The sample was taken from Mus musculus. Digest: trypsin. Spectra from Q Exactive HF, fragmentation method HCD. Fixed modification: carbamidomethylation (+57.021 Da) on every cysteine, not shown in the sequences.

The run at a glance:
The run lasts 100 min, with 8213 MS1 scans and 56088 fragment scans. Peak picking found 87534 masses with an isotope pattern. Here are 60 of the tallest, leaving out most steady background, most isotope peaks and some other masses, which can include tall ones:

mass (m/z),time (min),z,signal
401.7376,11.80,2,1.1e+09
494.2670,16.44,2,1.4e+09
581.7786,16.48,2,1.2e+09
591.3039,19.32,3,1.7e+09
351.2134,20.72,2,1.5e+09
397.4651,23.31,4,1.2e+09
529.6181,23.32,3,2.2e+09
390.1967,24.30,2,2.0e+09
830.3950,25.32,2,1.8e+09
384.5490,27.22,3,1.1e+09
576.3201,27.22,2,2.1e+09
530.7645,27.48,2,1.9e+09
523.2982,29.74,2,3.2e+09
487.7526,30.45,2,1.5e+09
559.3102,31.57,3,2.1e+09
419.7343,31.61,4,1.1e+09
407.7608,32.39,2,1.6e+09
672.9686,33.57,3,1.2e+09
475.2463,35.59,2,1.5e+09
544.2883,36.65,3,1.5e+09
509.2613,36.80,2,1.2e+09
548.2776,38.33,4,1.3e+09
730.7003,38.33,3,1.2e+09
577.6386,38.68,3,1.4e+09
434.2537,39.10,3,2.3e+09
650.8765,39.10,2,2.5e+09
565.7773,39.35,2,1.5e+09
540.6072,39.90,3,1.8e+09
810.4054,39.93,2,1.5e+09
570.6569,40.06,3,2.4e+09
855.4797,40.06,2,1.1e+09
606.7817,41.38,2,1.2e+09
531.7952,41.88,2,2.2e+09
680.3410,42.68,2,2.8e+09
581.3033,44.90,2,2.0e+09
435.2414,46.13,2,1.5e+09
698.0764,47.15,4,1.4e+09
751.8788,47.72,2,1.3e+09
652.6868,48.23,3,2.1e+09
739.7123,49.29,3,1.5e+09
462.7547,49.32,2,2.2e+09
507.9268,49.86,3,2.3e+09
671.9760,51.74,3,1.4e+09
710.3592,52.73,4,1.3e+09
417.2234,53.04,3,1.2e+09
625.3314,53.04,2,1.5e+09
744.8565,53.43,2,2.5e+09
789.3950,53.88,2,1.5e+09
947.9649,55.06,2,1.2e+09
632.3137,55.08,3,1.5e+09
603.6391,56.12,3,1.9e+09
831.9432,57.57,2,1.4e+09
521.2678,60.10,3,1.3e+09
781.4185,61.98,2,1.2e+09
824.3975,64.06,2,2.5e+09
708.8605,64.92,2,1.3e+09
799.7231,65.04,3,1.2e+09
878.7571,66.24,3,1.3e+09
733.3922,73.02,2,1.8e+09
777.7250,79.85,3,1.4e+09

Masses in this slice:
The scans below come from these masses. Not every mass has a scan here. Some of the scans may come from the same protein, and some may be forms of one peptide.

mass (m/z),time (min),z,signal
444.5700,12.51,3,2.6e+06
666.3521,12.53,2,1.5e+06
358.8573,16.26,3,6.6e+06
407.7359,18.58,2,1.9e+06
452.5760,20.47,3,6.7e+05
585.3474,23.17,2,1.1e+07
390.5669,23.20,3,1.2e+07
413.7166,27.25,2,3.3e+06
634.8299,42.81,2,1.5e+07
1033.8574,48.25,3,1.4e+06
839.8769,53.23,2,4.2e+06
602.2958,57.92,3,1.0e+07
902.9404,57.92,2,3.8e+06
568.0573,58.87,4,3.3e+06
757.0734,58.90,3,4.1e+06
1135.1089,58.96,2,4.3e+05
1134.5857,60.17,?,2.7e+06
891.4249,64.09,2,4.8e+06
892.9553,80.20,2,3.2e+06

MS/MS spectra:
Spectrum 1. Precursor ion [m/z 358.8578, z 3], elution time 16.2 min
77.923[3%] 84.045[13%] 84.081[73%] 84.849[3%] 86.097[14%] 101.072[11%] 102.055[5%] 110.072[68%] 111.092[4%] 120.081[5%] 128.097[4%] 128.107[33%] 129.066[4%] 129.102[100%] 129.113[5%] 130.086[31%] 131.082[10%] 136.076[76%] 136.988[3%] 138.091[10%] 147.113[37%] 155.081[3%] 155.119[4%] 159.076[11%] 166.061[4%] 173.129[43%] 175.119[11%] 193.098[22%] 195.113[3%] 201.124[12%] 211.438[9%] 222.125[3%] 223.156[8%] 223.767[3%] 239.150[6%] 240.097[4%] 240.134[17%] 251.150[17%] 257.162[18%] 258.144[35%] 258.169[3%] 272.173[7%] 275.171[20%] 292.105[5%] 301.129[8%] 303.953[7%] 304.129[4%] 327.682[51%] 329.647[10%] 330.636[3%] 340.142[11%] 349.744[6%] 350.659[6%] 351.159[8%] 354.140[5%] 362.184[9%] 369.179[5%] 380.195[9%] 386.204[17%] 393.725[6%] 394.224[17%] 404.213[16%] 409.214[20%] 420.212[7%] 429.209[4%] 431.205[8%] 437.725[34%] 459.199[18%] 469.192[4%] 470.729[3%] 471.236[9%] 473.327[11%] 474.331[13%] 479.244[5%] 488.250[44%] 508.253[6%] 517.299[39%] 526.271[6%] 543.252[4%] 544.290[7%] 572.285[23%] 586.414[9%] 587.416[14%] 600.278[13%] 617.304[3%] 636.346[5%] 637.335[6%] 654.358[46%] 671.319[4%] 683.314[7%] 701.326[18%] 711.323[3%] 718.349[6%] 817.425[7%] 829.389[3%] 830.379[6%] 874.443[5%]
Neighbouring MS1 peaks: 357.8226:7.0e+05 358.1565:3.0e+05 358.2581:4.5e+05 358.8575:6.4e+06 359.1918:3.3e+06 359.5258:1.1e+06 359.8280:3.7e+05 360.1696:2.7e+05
Peaks accounted for:
- 147.113: y1+ +K
- 275.171: y2+ +Q
- 138.091: y2++
- 404.213: y3+ +E
- 517.299: y4+ +L
- 654.358: y5+ +H
- 327.682: y5++
- 817.425: y6+ +Y
- 409.214: y6++
- 874.443: y7+ +G
- 437.725: y7++
- 488.250: y8++ +T
- 201.124: b2+ +VT
- 258.144: b3+ +G
- 129.102: y1-H2O+
- 130.086: y1-NH3+
- 257.162: y2-H2O+
- 386.204: y3-H2O+
- 636.346: y5-H2O+
- 637.335: y5-NH3+
- 429.209: y7-NH3++
- 479.244: y8-H2O++
- 240.134: b3-H2O+
- 173.129: a2+
- 131.082: int. TG-CO
- 159.076: int. TG
- 223.156: int. HL-CO
- 251.150: int. HL
- 301.129: int. YH
- 362.184: int. HLE-H2O
- 380.195: int. HLE
- 459.199: int. TGYH
- 471.236: int. GYHL
- 508.253: int. HLEQ
- 84.045: imm. E-H2O
- 84.081: imm. K-NH3
- 86.097: imm. L/I
- 101.072: imm. Q
- 102.055: imm. E
- 110.072: imm. H
- 136.076: imm. Y
First choice: VTGYHLEQK, 99%

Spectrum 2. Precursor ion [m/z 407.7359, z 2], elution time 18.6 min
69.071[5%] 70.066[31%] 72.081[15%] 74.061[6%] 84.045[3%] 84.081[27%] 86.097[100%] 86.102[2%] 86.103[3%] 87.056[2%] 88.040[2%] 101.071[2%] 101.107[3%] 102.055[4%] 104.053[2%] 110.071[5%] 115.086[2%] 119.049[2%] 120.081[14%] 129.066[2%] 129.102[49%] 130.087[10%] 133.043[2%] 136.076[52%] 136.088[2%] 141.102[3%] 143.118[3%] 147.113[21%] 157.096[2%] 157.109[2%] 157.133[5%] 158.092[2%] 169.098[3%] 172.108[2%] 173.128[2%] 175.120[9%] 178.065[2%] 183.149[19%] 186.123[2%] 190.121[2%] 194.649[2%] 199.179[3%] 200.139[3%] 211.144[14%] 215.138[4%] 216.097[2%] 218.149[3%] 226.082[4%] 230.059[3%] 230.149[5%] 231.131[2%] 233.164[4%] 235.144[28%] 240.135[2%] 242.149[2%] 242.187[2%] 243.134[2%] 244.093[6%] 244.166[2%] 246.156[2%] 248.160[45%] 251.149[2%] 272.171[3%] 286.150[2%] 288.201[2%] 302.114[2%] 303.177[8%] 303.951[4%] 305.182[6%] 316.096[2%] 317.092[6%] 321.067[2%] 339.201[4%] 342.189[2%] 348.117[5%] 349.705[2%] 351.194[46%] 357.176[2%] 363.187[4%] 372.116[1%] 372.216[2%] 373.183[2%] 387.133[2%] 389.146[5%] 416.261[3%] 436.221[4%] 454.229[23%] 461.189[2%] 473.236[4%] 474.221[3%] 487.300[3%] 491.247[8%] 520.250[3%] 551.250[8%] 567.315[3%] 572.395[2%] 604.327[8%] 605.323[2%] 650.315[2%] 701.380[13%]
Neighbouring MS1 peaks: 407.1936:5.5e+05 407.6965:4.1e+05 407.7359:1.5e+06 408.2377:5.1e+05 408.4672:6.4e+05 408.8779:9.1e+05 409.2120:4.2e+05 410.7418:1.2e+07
Peaks accounted for:
- 147.113: y1+ +K
- 248.160: y2+ +T
- 363.187: y3+ +D
- 491.247: y4+ +Q
- 604.327: y5+ +I
- 701.380: y6+ +P
- 351.194: y6++
- 211.144: b2+ +IP
- 567.315: b5+ +IQD
- 129.102: y1-H2O+
- 130.087: y1-NH3+
- 230.149: y2-H2O+
- 231.131: y2-NH3+
- 473.236: y4-H2O+
- 474.221: y4-NH3+
- 342.189: y6-H2O++
- 183.149: a2+
- 216.097: int. QD-CO
- 242.149: int. IQ
- 244.093: int. QD
- 339.201: int. PIQ
- 357.176: int. IQD
- 454.229: int. PIQD
- 70.066: imm. P
- 74.061: imm. T
- 84.045: imm. Q-NH3
- 84.081: imm. K-NH3
- 86.097: imm. L/I
- 88.040: imm. D
- 101.071: imm. Q
- 101.107: imm. K
First choice: IPIQDTK, 99%

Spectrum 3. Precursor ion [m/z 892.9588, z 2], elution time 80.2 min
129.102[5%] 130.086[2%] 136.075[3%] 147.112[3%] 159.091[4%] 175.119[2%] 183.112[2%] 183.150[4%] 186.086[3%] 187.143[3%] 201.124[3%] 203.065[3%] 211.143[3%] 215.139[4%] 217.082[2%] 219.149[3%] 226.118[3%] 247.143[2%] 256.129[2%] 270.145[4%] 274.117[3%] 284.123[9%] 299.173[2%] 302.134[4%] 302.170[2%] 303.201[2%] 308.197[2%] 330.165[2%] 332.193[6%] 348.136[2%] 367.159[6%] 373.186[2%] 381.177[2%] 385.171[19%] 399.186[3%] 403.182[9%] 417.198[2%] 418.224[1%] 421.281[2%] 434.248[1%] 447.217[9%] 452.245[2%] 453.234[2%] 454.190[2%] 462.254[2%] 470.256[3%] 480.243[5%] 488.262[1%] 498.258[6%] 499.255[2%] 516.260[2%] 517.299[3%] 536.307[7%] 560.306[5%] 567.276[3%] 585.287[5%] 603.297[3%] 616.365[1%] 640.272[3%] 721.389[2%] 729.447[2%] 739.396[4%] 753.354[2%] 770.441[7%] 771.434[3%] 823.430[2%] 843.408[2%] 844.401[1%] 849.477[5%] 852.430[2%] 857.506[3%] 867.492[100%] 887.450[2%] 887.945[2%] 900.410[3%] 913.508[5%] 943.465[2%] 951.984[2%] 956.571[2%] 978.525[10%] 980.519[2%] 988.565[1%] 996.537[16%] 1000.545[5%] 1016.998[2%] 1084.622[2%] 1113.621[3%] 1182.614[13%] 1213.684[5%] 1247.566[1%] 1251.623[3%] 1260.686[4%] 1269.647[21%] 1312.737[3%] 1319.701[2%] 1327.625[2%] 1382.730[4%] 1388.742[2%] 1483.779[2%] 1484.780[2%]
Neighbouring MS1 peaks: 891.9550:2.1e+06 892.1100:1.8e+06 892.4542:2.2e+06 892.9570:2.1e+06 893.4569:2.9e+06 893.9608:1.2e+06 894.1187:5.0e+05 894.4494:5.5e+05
Peaks accounted for:
- 147.112: y1+ +K
- 332.193: y4+ +GGA
- 447.217: y5+ +D
- 560.306: y6+ +I
- 770.441: y8+ +PL
- 867.492: y9+ +P
- 434.248: y9++
- 996.537: y10+ +E
- 1182.614: y11+ +W
- 1269.647: y12+ +S
- 1382.730: y13+ +L
- 1483.779: y14+ +T
- 203.065: b2+ +DS
- 302.134: b3+ +V
- 403.182: b4+ +T
- 516.260: b5+ +L
- 603.297: b6+ +S
- 129.102: y1-H2O+
- 130.086: y1-NH3+
- 201.124: y2-NH3+
- 849.477: y9-H2O+
- 978.525: y10-H2O+
- 1251.623: y12-H2O+
- 284.123: b3-H2O+
- 385.171: b4-H2O+
- 498.258: b5-H2O+
- 585.287: b6-H2O+
- 900.410: b8-H2O+
- 183.150: int. PL-CO
- 186.086: int. GGA
- 187.143: int. TL-CO
- 211.143: int. PL
- 215.139: int. TL
- 274.117: int. SW
- 302.170: int. TLS
- 308.197: int. PPL
- 421.281: int. PPLI
- 536.307: int. PPLID
- 159.091: imm. W
- 1484.780: y14+ 13C
First choice: DSVTLSWEPPLIDGGAK, 99%

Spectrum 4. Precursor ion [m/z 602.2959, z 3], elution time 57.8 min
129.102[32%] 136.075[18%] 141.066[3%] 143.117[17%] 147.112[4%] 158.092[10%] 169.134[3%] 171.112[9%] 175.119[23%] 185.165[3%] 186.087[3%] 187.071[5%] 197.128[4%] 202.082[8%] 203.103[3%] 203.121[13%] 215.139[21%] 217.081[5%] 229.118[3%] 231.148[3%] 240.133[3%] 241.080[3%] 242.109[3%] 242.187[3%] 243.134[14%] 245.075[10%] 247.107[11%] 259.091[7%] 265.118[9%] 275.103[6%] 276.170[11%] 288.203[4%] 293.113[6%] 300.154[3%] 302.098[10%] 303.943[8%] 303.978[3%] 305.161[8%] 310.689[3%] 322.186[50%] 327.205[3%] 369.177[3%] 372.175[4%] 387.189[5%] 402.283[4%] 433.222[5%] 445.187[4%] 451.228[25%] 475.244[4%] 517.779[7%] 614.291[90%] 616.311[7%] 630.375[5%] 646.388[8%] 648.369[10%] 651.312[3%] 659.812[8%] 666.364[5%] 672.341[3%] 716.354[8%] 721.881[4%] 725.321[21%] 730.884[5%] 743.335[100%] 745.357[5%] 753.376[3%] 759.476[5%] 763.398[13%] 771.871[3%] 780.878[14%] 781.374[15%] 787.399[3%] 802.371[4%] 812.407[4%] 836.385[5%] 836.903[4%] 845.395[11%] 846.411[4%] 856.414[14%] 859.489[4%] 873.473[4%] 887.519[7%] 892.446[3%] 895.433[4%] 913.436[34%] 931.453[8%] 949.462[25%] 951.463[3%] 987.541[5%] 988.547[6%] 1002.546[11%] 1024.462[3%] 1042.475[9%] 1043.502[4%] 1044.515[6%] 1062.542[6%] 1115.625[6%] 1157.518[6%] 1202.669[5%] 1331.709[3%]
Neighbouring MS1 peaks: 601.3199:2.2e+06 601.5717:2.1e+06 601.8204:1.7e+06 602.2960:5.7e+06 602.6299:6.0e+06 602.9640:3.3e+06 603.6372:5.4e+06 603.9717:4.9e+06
Peaks accounted for:
- 175.119: y1+ +R
- 322.186: y2+ +F
- 451.228: y3+ +E
- 614.291: y4+ +Y
- 743.335: y5+ +E
- 372.175: y5++
- 856.414: y6+ +L
- 913.436: y7+ +G
- 1042.475: y8+ +E
- 1157.518: y9+ +D
- 276.170: b2+ +FK
- 648.369: b6+
- 763.398: b7+ +D
- 892.446: b8+ +E
- 949.462: b9+ +G
- 1062.542: b10+ +L
- 158.092: y1-NH3+
- 305.161: y2-NH3+
- 433.222: y3-H2O+
- 725.321: y5-H2O+
- 895.433: y7-H2O+
- 1024.462: y8-H2O+
- 931.453: b9-H2O+
- 143.117: int. GL-CO
- 171.112: int. GL
- 187.071: int. EG
- 203.103: int. TT
- 215.139: int. LE-CO
- 217.081: int. DE-CO
- 229.118: int. LD
- 243.134: int. LE
- 245.075: int. DE
- 265.118: int. EY-CO
- 275.103: int. EY-H2O
- 293.113: int. EY
- 300.154: int. EGL
- 302.098: int. DEG
- 387.189: int. TGLD
- 136.075: imm. Y
First choice: FKTTGLDEGLEYEFR, 98%

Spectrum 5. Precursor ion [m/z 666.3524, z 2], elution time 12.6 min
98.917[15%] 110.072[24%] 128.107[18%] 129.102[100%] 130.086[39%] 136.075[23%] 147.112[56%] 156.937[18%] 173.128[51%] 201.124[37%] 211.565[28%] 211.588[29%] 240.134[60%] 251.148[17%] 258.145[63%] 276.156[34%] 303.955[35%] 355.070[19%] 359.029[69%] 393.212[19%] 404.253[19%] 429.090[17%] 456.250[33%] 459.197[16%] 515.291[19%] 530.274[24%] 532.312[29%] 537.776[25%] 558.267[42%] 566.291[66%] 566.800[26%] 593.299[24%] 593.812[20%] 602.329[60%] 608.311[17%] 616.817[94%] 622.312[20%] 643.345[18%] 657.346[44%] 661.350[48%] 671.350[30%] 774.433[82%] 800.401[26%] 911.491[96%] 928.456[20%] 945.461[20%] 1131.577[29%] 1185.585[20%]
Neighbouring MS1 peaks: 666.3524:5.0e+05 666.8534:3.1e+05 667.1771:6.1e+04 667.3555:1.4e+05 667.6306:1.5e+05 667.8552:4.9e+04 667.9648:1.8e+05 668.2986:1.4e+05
Against scan 1, the neutral mass is about 257.14 Da heavier. The peaks in common include scan 1's b2+, b3+ and y1+. Moved by the same mass, divided by the ion's charge: scan 1's y2+ to 532.312 (y4+ here), y3+ to 661.350 (y5+ here), y4+ to 774.433 (y6+ here), y5+ to 911.491 (y7+ here), y5++ to 456.250 (y7++ here).
Peaks accounted for:
- 147.112: y1+ +K
- 276.156: y2+ +E
- 404.253: y3+ +K
- 532.312: y4+ +Q
- 661.350: y5+ +E
- 774.433: y6+ +L
- 911.491: y7+ +H
- 456.250: y7++
- 537.776: y8++ +Y
- 1131.577: y9+ +G
- 566.291: y9++
- 616.817: y10++ +T
- 201.124: b2+ +VT
- 258.145: b3+ +G
- 558.267: b5+ +YH
- 671.350: b6+ +L
- 800.401: b7+ +E
- 928.456: b8+ +Q
- 1185.585: b10+ +KE
- 593.299: b10++
- 129.102: y1-H2O+
- 130.086: y1-NH3+
- 515.291: y4-NH3+
- 643.345: y5-H2O+
- 608.311: y10-NH3++
- 240.134: b3-H2O+
- 173.128: a2+
- 530.274: a5+
- 657.346: parent-H2O++
- 251.148: int. HL
- 459.197: int. TGYH
- 110.072: imm. H
- 136.075: imm. Y
First choice: VTGYHLEQKEK, 99%

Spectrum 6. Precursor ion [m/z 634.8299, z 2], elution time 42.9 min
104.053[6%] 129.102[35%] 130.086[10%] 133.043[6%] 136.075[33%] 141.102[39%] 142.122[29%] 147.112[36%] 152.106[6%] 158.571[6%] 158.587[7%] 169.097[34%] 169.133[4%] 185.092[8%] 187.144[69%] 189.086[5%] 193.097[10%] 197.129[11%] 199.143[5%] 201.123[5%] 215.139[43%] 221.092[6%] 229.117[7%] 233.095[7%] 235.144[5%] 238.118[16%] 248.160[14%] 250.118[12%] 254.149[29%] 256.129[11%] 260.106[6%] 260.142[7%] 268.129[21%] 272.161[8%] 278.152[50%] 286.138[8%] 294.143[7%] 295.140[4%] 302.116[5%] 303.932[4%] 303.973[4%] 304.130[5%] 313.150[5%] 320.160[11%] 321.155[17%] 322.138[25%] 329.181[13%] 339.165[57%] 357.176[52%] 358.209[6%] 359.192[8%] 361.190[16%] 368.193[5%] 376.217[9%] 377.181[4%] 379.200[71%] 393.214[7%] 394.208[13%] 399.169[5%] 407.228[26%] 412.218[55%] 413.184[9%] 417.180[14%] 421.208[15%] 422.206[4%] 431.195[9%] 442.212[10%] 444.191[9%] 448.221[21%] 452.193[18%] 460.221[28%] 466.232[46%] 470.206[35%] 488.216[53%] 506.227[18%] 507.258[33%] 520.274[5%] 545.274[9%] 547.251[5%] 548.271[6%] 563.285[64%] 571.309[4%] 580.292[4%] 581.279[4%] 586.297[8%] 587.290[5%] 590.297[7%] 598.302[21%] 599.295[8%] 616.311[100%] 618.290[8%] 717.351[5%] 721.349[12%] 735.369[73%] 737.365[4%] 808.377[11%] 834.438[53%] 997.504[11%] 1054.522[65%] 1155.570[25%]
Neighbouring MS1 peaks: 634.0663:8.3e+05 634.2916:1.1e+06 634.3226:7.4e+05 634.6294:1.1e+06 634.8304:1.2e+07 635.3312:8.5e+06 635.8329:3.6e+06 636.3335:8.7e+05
Peaks accounted for:
- 147.112: y1+ +K
- 248.160: y2+ +T
- 376.217: y3+ +Q
- 507.258: y4+ +M
- 735.369: y6+ +VE
- 834.438: y7+ +V
- 997.504: y8+ +Y
- 1054.522: y9+ +G
- 1155.570: y10+ +T
- 215.139: b2+ +IT
- 272.161: b3+ +G
- 129.102: y1-H2O+
- 130.086: y1-NH3+
- 358.209: y3-H2O+
- 359.192: y3-NH3+
- 618.290: y5-H2O+
- 197.129: b2-H2O+
- 254.149: b3-H2O+
- 187.144: a2+
- 304.130: int. TGY-H2O
- 320.160: int. GYV
- 322.138: int. TGY
- 421.208: int. TGYV
- 488.216: int. VEMQ
- 104.053: imm. M
- 136.075: imm. Y
First choice: ITGYVVEMQTK, 99%

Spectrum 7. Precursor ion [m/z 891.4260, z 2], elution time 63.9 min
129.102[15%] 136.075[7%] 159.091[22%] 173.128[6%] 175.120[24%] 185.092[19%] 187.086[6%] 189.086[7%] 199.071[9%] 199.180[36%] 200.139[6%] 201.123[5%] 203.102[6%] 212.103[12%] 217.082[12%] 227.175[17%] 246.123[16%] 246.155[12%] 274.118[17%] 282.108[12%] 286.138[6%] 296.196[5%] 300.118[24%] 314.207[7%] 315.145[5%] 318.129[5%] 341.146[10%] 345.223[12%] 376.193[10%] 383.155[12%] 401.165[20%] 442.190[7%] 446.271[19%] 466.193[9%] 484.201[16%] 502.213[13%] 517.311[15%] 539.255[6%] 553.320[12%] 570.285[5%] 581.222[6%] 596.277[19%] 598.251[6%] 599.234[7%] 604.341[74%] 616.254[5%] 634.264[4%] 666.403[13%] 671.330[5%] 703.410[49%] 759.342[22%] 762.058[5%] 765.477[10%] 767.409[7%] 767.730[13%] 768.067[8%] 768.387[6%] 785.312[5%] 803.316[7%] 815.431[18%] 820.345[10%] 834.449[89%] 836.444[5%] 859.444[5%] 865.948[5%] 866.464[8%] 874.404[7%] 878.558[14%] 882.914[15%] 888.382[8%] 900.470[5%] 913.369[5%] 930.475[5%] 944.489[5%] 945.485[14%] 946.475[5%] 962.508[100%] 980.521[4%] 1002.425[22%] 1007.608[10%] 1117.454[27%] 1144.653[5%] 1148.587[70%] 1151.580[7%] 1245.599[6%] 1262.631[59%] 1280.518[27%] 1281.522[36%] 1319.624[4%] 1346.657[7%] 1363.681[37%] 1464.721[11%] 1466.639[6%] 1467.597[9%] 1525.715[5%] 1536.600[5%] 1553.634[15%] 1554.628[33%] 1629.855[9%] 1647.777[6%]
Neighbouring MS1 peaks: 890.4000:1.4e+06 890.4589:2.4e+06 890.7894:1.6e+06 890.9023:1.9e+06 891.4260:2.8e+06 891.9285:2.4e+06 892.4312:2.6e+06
Peaks accounted for:
- 175.120: y1+ +R
- 246.155: y2+ +A
- 345.223: y3+ +V
- 446.271: y4+ +T
- 517.311: y5+ +A
- 604.341: y6+ +S
- 703.410: y7+ +V
- 834.449: y8+ +M
- 962.508: y9+ +Q
- 1148.587: y10+ +W
- 1262.631: y11+ +N
- 1363.681: y12+ +T
- 1464.721: y13+ +T
- 217.082: b2+ +DT
- 318.129: b3+ +T
- 634.264: b6+ +TTN
- 820.345: b7+ +W
- 944.489: y9-H2O+
- 945.485: y9-NH3+
- 1245.599: y11-NH3+
- 1346.657: y12-NH3+
- 199.071: b2-H2O+
- 300.118: b3-H2O+
- 401.165: b4-H2O+
- 502.213: b5-H2O+
- 616.254: b6-H2O+
- 803.316: b7-NH3+
- 189.086: a2+
- 882.914: parent-NH3++
- 173.128: int. TV-CO
- 185.092: int. TT-H2O
- 201.123: int. TV
- 203.102: int. TT
- 315.145: int. WQ
- 159.091: imm. W
First choice: DTTTTNWQMVSATVAR, 99%
Likely co-fragmented peptide: LISWYDNEYGYSNR, 2+, precursor 890.40. Ions: b2+ 227.175, b3+ 314.207, y3+ 376.193, y4+ 539.255, y5+ 596.277, y6+ 759.342, y7+ 888.382, y8+ 1002.425, y9+ 1117.454, y10+ 1280.518, y12+ 1553.634

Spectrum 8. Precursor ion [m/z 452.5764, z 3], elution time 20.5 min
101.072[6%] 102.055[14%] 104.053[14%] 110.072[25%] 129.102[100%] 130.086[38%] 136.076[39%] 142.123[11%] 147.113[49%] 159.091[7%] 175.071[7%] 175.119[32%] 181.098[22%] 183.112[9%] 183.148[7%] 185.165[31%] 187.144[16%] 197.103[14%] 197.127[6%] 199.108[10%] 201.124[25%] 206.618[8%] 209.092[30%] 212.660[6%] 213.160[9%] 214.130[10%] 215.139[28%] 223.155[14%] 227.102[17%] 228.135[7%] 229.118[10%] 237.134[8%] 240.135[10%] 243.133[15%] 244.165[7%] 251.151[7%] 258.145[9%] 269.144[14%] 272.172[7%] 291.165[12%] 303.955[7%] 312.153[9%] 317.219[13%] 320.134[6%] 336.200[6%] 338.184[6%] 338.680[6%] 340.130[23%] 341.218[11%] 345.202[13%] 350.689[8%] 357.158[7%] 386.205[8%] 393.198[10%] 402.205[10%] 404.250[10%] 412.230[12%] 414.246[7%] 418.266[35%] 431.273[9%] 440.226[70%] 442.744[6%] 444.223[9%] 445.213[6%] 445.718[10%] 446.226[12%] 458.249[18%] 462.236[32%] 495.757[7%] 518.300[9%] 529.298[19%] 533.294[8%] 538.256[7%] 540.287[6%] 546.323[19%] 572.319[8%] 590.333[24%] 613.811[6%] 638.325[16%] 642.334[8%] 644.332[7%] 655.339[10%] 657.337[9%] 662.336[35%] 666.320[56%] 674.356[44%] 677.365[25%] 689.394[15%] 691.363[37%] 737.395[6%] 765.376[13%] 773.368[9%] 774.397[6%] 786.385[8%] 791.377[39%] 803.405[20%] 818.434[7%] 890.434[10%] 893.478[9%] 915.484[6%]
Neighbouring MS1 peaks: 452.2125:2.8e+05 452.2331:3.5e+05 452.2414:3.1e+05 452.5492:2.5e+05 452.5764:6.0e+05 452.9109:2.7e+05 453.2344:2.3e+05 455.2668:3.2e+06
Peaks accounted for:
- 147.113: y1+ +K
- 462.236: y3+ +WE
- 590.333: y4+ +K
- 689.394: y5+ +V
- 345.202: y5++
- 818.434: y6+ +E
- 915.484: y7+ +P
- 458.249: y7++
- 214.130: b2+ +GR
- 440.226: b4+ +PE
- 269.144: b5++ +P
- 666.320: b6+ +E
- 765.376: b7+ +V
- 893.478: b8+ +K
- 540.287: b9++ +W
- 129.102: y1-H2O+
- 130.086: y1-NH3+
- 258.145: y2-H2O+
- 444.223: y3-H2O+
- 445.213: y3-NH3+
- 572.319: y4-H2O+
- 336.200: y5-H2O++
- 197.103: b2-NH3+
- 412.230: a4+
- 638.325: a6+
- 737.395: a7+
- 414.246: int. VKW
- 102.055: imm. E
- 159.091: imm. W
First choice: GRPEPEVKWEK via the M+1 peak, 99%

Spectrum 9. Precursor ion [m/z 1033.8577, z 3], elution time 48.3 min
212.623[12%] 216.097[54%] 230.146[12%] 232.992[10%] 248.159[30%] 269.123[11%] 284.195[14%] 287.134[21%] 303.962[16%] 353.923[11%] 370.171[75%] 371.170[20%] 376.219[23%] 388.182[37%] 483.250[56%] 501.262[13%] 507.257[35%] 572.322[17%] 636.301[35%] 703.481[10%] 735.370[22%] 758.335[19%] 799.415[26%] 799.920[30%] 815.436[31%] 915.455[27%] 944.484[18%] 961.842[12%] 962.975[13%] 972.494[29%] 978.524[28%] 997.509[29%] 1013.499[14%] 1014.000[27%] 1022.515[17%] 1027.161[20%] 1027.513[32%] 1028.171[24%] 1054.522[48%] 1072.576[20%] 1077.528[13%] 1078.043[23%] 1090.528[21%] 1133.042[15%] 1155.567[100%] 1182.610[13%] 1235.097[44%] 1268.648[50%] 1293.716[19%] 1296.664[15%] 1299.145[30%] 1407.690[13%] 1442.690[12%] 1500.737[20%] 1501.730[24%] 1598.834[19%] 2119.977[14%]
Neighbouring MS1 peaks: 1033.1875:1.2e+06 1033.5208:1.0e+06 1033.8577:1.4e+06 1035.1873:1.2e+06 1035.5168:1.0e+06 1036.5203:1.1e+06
Peaks accounted for:
- 248.159: y2+ +TK
- 376.219: y3+ +Q
- 507.257: y4+ +M
- 636.301: y5+ +E
- 735.370: y6+ +V
- 997.509: y8+ +YV
- 1054.522: y9+ +G
- 1155.567: y10+ +T
- 1268.648: y11+ +I
- 799.415: y15++
- 1013.499: y19++
- 1077.528: y20++ +K
- 1235.097: y22++ +WE
- 1299.145: y23++ +K
- 216.097: b2+ +NT
- 287.134: b3+ +A
- 388.182: b4+ +T
- 501.262: b5+ +I
- 815.436: b7+ +KW
- 944.484: b8+ +E
- 1072.576: b9+ +K
- 1500.737: b13+
- 915.455: b17++
- 1022.515: b19++ +IT
- 230.146: y2-H2O+
- 1133.042: y21-H2O++
- 269.123: b3-H2O+
- 370.171: b4-H2O+
- 483.250: b5-H2O+
- 962.975: b18-H2O++
- 1014.000: b19-NH3++
- 1027.513: parent-NH3+++
- 799.920: y15++ 13C
- 1501.730: b13+ 13C
First choice: NTATIKWEKPESDGGSKITGYVVEMQTK via the M+2 peak, 99%

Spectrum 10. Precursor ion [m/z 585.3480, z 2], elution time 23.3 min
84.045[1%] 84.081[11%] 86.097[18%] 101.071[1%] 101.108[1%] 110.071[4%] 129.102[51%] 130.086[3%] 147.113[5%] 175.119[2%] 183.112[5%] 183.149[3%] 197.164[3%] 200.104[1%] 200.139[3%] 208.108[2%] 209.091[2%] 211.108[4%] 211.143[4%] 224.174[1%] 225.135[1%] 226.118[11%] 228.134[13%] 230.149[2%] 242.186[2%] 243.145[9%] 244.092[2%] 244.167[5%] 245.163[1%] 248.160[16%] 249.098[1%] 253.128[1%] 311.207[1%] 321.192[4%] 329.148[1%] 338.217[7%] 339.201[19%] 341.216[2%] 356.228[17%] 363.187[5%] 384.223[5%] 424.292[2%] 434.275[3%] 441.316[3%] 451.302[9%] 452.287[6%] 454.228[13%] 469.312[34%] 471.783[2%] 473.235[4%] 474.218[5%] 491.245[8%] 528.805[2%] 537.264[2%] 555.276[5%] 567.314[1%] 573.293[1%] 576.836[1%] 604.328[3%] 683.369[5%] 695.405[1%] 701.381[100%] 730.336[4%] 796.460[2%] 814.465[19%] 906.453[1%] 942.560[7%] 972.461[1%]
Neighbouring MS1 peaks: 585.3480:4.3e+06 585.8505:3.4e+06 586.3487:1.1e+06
Relative to scan 2, the neutral mass is about 355.22 Da heavier. Shared peaks include scan 2's y1+, y2+, y3+, y4+, y5+ and y6+. Shifted by that mass, divided by the ion's charge: scan 2's y6++ to 528.805 (y9++ here).
Peaks accounted for:
- 147.113: y1+ +K
- 248.160: y2+ +T
- 363.187: y3+ +D
- 491.245: y4+ +Q
- 604.328: y5+ +I
- 701.381: y6+ +P
- 814.465: y7+ +I
- 942.560: y8+ +K
- 471.783: y8++
- 528.805: y9++ +N
- 228.134: b2+ +LN
- 356.228: b3+ +K
- 469.312: b4+ +I
- 129.102: y1-H2O+
- 130.086: y1-NH3+
- 230.149: y2-H2O+
- 473.235: y4-H2O+
- 474.218: y4-NH3+
- 683.369: y6-H2O+
- 796.460: y7-H2O+
- 211.108: b2-NH3+
- 338.217: b3-H2O+
- 339.201: b3-NH3+
- 451.302: b4-H2O+
- 452.287: b4-NH3+
- 200.139: a2+
- 441.316: a4+
- 576.836: parent-NH3++
- 183.149: int. IP-CO
- 211.143: int. IP
- 242.186: int. KI
- 243.145: int. NK
- 244.092: int. QD
- 454.228: int. PIQD
- 555.276: int. PIQDT
- 84.045: imm. Q-NH3
- 84.081: imm. K-NH3
- 86.097: imm. L/I
- 101.071: imm. Q
- 101.108: imm. K
First choice: LNKIPIQDTK, 99%

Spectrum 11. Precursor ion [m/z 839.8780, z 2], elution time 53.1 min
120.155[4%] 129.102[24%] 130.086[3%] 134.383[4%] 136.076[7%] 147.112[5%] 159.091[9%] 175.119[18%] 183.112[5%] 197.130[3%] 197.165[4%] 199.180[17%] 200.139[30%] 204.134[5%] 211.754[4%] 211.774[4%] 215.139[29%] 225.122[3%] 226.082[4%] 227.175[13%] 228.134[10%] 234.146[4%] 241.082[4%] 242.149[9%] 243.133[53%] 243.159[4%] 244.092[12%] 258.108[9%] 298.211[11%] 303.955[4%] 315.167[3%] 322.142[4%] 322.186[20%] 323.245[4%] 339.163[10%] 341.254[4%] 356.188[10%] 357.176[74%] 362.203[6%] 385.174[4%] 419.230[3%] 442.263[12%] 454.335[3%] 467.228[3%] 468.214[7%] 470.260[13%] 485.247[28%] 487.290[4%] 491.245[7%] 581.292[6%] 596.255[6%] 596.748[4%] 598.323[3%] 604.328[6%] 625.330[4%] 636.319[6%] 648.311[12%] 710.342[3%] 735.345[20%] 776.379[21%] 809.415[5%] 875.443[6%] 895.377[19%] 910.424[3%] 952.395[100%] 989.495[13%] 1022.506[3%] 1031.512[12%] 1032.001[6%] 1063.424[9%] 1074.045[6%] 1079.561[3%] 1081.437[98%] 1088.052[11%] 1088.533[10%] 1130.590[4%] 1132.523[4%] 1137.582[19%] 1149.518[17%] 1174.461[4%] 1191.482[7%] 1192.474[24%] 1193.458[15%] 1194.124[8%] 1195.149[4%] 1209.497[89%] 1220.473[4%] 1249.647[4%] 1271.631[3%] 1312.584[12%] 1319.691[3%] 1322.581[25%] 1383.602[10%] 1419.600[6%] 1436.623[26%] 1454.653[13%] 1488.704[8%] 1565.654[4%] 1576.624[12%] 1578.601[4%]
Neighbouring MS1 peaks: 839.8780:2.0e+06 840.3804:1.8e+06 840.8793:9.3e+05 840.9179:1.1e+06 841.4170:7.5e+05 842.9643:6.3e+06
Peaks accounted for:
- 175.119: y1+ +R
- 322.186: y2+ +F
- 485.247: y3+ +Y
- 648.311: y4+ +Y
- 735.345: y5+ +S
- 895.377: y6+ +C
- 952.395: y7+ +G
- 1081.437: y8+ +E
- 1209.497: y9+ +Q
- 1322.581: y10+ +L
- 1436.623: y11+ +N
- 1565.654: y12+ +E
- 243.133: b2+ +IE
- 357.176: b3+ +N
- 470.260: b4+ +L
- 598.323: b5+ +Q
- 1063.424: y8-H2O+
- 1191.482: y9-H2O+
- 1192.474: y9-NH3+
- 1419.600: y11-NH3+
- 225.122: b2-H2O+
- 339.163: b3-H2O+
- 581.292: b5-NH3+
- 215.139: a2+
- 442.263: a4+
- 200.139: int. NL-CO
- 226.082: int. EN-H2O
- 228.134: int. NL
- 242.149: int. LQ
- 244.092: int. EN
- 258.108: int. QE
- 136.076: imm. Y
First choice: IENLQEGCSYYFR, 99%

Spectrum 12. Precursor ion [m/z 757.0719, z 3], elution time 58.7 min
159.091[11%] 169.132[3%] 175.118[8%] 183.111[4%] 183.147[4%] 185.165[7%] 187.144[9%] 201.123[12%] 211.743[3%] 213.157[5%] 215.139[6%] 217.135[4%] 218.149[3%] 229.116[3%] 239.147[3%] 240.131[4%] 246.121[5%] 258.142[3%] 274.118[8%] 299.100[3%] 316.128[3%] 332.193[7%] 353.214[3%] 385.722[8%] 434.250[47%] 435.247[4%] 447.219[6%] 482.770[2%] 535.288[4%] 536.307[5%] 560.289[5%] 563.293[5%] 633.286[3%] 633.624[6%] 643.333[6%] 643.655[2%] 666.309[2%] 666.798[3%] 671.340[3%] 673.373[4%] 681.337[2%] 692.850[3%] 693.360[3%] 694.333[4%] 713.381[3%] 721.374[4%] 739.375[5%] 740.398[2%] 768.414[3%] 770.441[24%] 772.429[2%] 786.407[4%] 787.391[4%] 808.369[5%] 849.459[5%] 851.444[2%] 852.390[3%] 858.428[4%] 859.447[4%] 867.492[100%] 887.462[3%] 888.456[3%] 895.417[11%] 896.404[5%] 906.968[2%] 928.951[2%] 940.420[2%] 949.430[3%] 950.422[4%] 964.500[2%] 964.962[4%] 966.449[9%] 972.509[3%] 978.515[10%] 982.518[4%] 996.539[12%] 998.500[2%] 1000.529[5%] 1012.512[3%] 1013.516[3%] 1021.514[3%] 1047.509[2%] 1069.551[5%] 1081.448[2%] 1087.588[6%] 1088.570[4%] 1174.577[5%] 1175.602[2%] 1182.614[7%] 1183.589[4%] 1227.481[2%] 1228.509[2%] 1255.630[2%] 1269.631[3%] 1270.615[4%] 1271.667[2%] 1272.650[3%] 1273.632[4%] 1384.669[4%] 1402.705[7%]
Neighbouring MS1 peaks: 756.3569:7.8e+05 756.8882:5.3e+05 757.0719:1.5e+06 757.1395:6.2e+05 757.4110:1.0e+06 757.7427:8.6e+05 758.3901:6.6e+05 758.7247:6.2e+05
Compared with scan 3, the neutral mass is about 484.29 Da heavier. Recurring here: scan 3's y4+, y5+, y8+, y9+, y9++, y10+, y11+ and y12+. Moved by the same mass: scan 3's b6+ to 1087.588 (b10+ here).
Peaks accounted for:
- 218.149: y2+ +AK
- 332.193: y4+ +GG
- 447.219: y5+ +D
- 770.441: y8+ +PLI
- 385.722: y8++
- 867.492: y9+ +P
- 434.250: y9++
- 996.539: y10+ +E
- 1182.614: y11+ +W
- 1269.631: y12+ +S
- 229.116: b2+ +EV
- 1087.588: b10+
- 1402.705: b12+ +WE
- 258.142: y3-NH3+
- 978.515: y10-H2O+
- 768.414: b7-H2O+
- 435.247: b8-H2O++
- 535.288: b10-H2O++
- 692.850: b12-H2O++
- 693.360: b12-NH3++
- 201.123: a2+
- 187.144: int. TL-CO
- 215.139: int. TL
- 246.121: int. SW-CO
- 274.118: int. SW
- 316.128: int. WE
- 536.307: int. PPLID
- 159.091: imm. W
First choice: EVKKDSVTLSWEPPLIDGGAK, 90%

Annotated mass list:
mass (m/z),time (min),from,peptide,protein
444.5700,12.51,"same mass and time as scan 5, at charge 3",VTGYHLEQKEK,Ttn
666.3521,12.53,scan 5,VTGYHLEQKEK,Ttn
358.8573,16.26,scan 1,VTGYHLEQK,Ttn
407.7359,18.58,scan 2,IPIQDTK,Ttn
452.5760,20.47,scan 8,GRPEPEVKWEK via the M+1 peak,Ttn
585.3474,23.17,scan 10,LNKIPIQDTK,Ttn
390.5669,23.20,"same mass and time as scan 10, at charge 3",LNKIPIQDTK,Ttn
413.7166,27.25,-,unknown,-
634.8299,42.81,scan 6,ITGYVVEMQTK,Ttn
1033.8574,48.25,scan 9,NTATIKWEKPESDGGSKITGYVVEMQTK via the M+2 peak,Ttn
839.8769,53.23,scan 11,IENLQEGCSYYFR,Ttn
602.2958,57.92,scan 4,FKTTGLDEGLEYEFR,Ttn
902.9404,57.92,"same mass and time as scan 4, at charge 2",FKTTGLDEGLEYEFR,Ttn
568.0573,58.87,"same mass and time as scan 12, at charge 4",EVKKDSVTLSWEPPLIDGGAK,Ttn
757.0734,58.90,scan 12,EVKKDSVTLSWEPPLIDGGAK,Ttn
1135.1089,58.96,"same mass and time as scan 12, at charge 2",EVKKDSVTLSWEPPLIDGGAK,Ttn
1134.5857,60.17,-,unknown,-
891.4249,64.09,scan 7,DTTTTNWQMVSATVAR,Ttn
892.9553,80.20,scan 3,DSVTLSWEPPLIDGGAK,Ttn

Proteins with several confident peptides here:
- Scans 1, 2, 3, 4, 5, 6, 7, 8, 9, 10, 11 and 12: 12 peptides of Titin (Ttn, A2ASS6). These scans cover residues 26235-26250, 26325-26335, 26343-26367, 26922-26932, 26998-27018, 27048-27060 and 27099-27126 of its 35213 residues.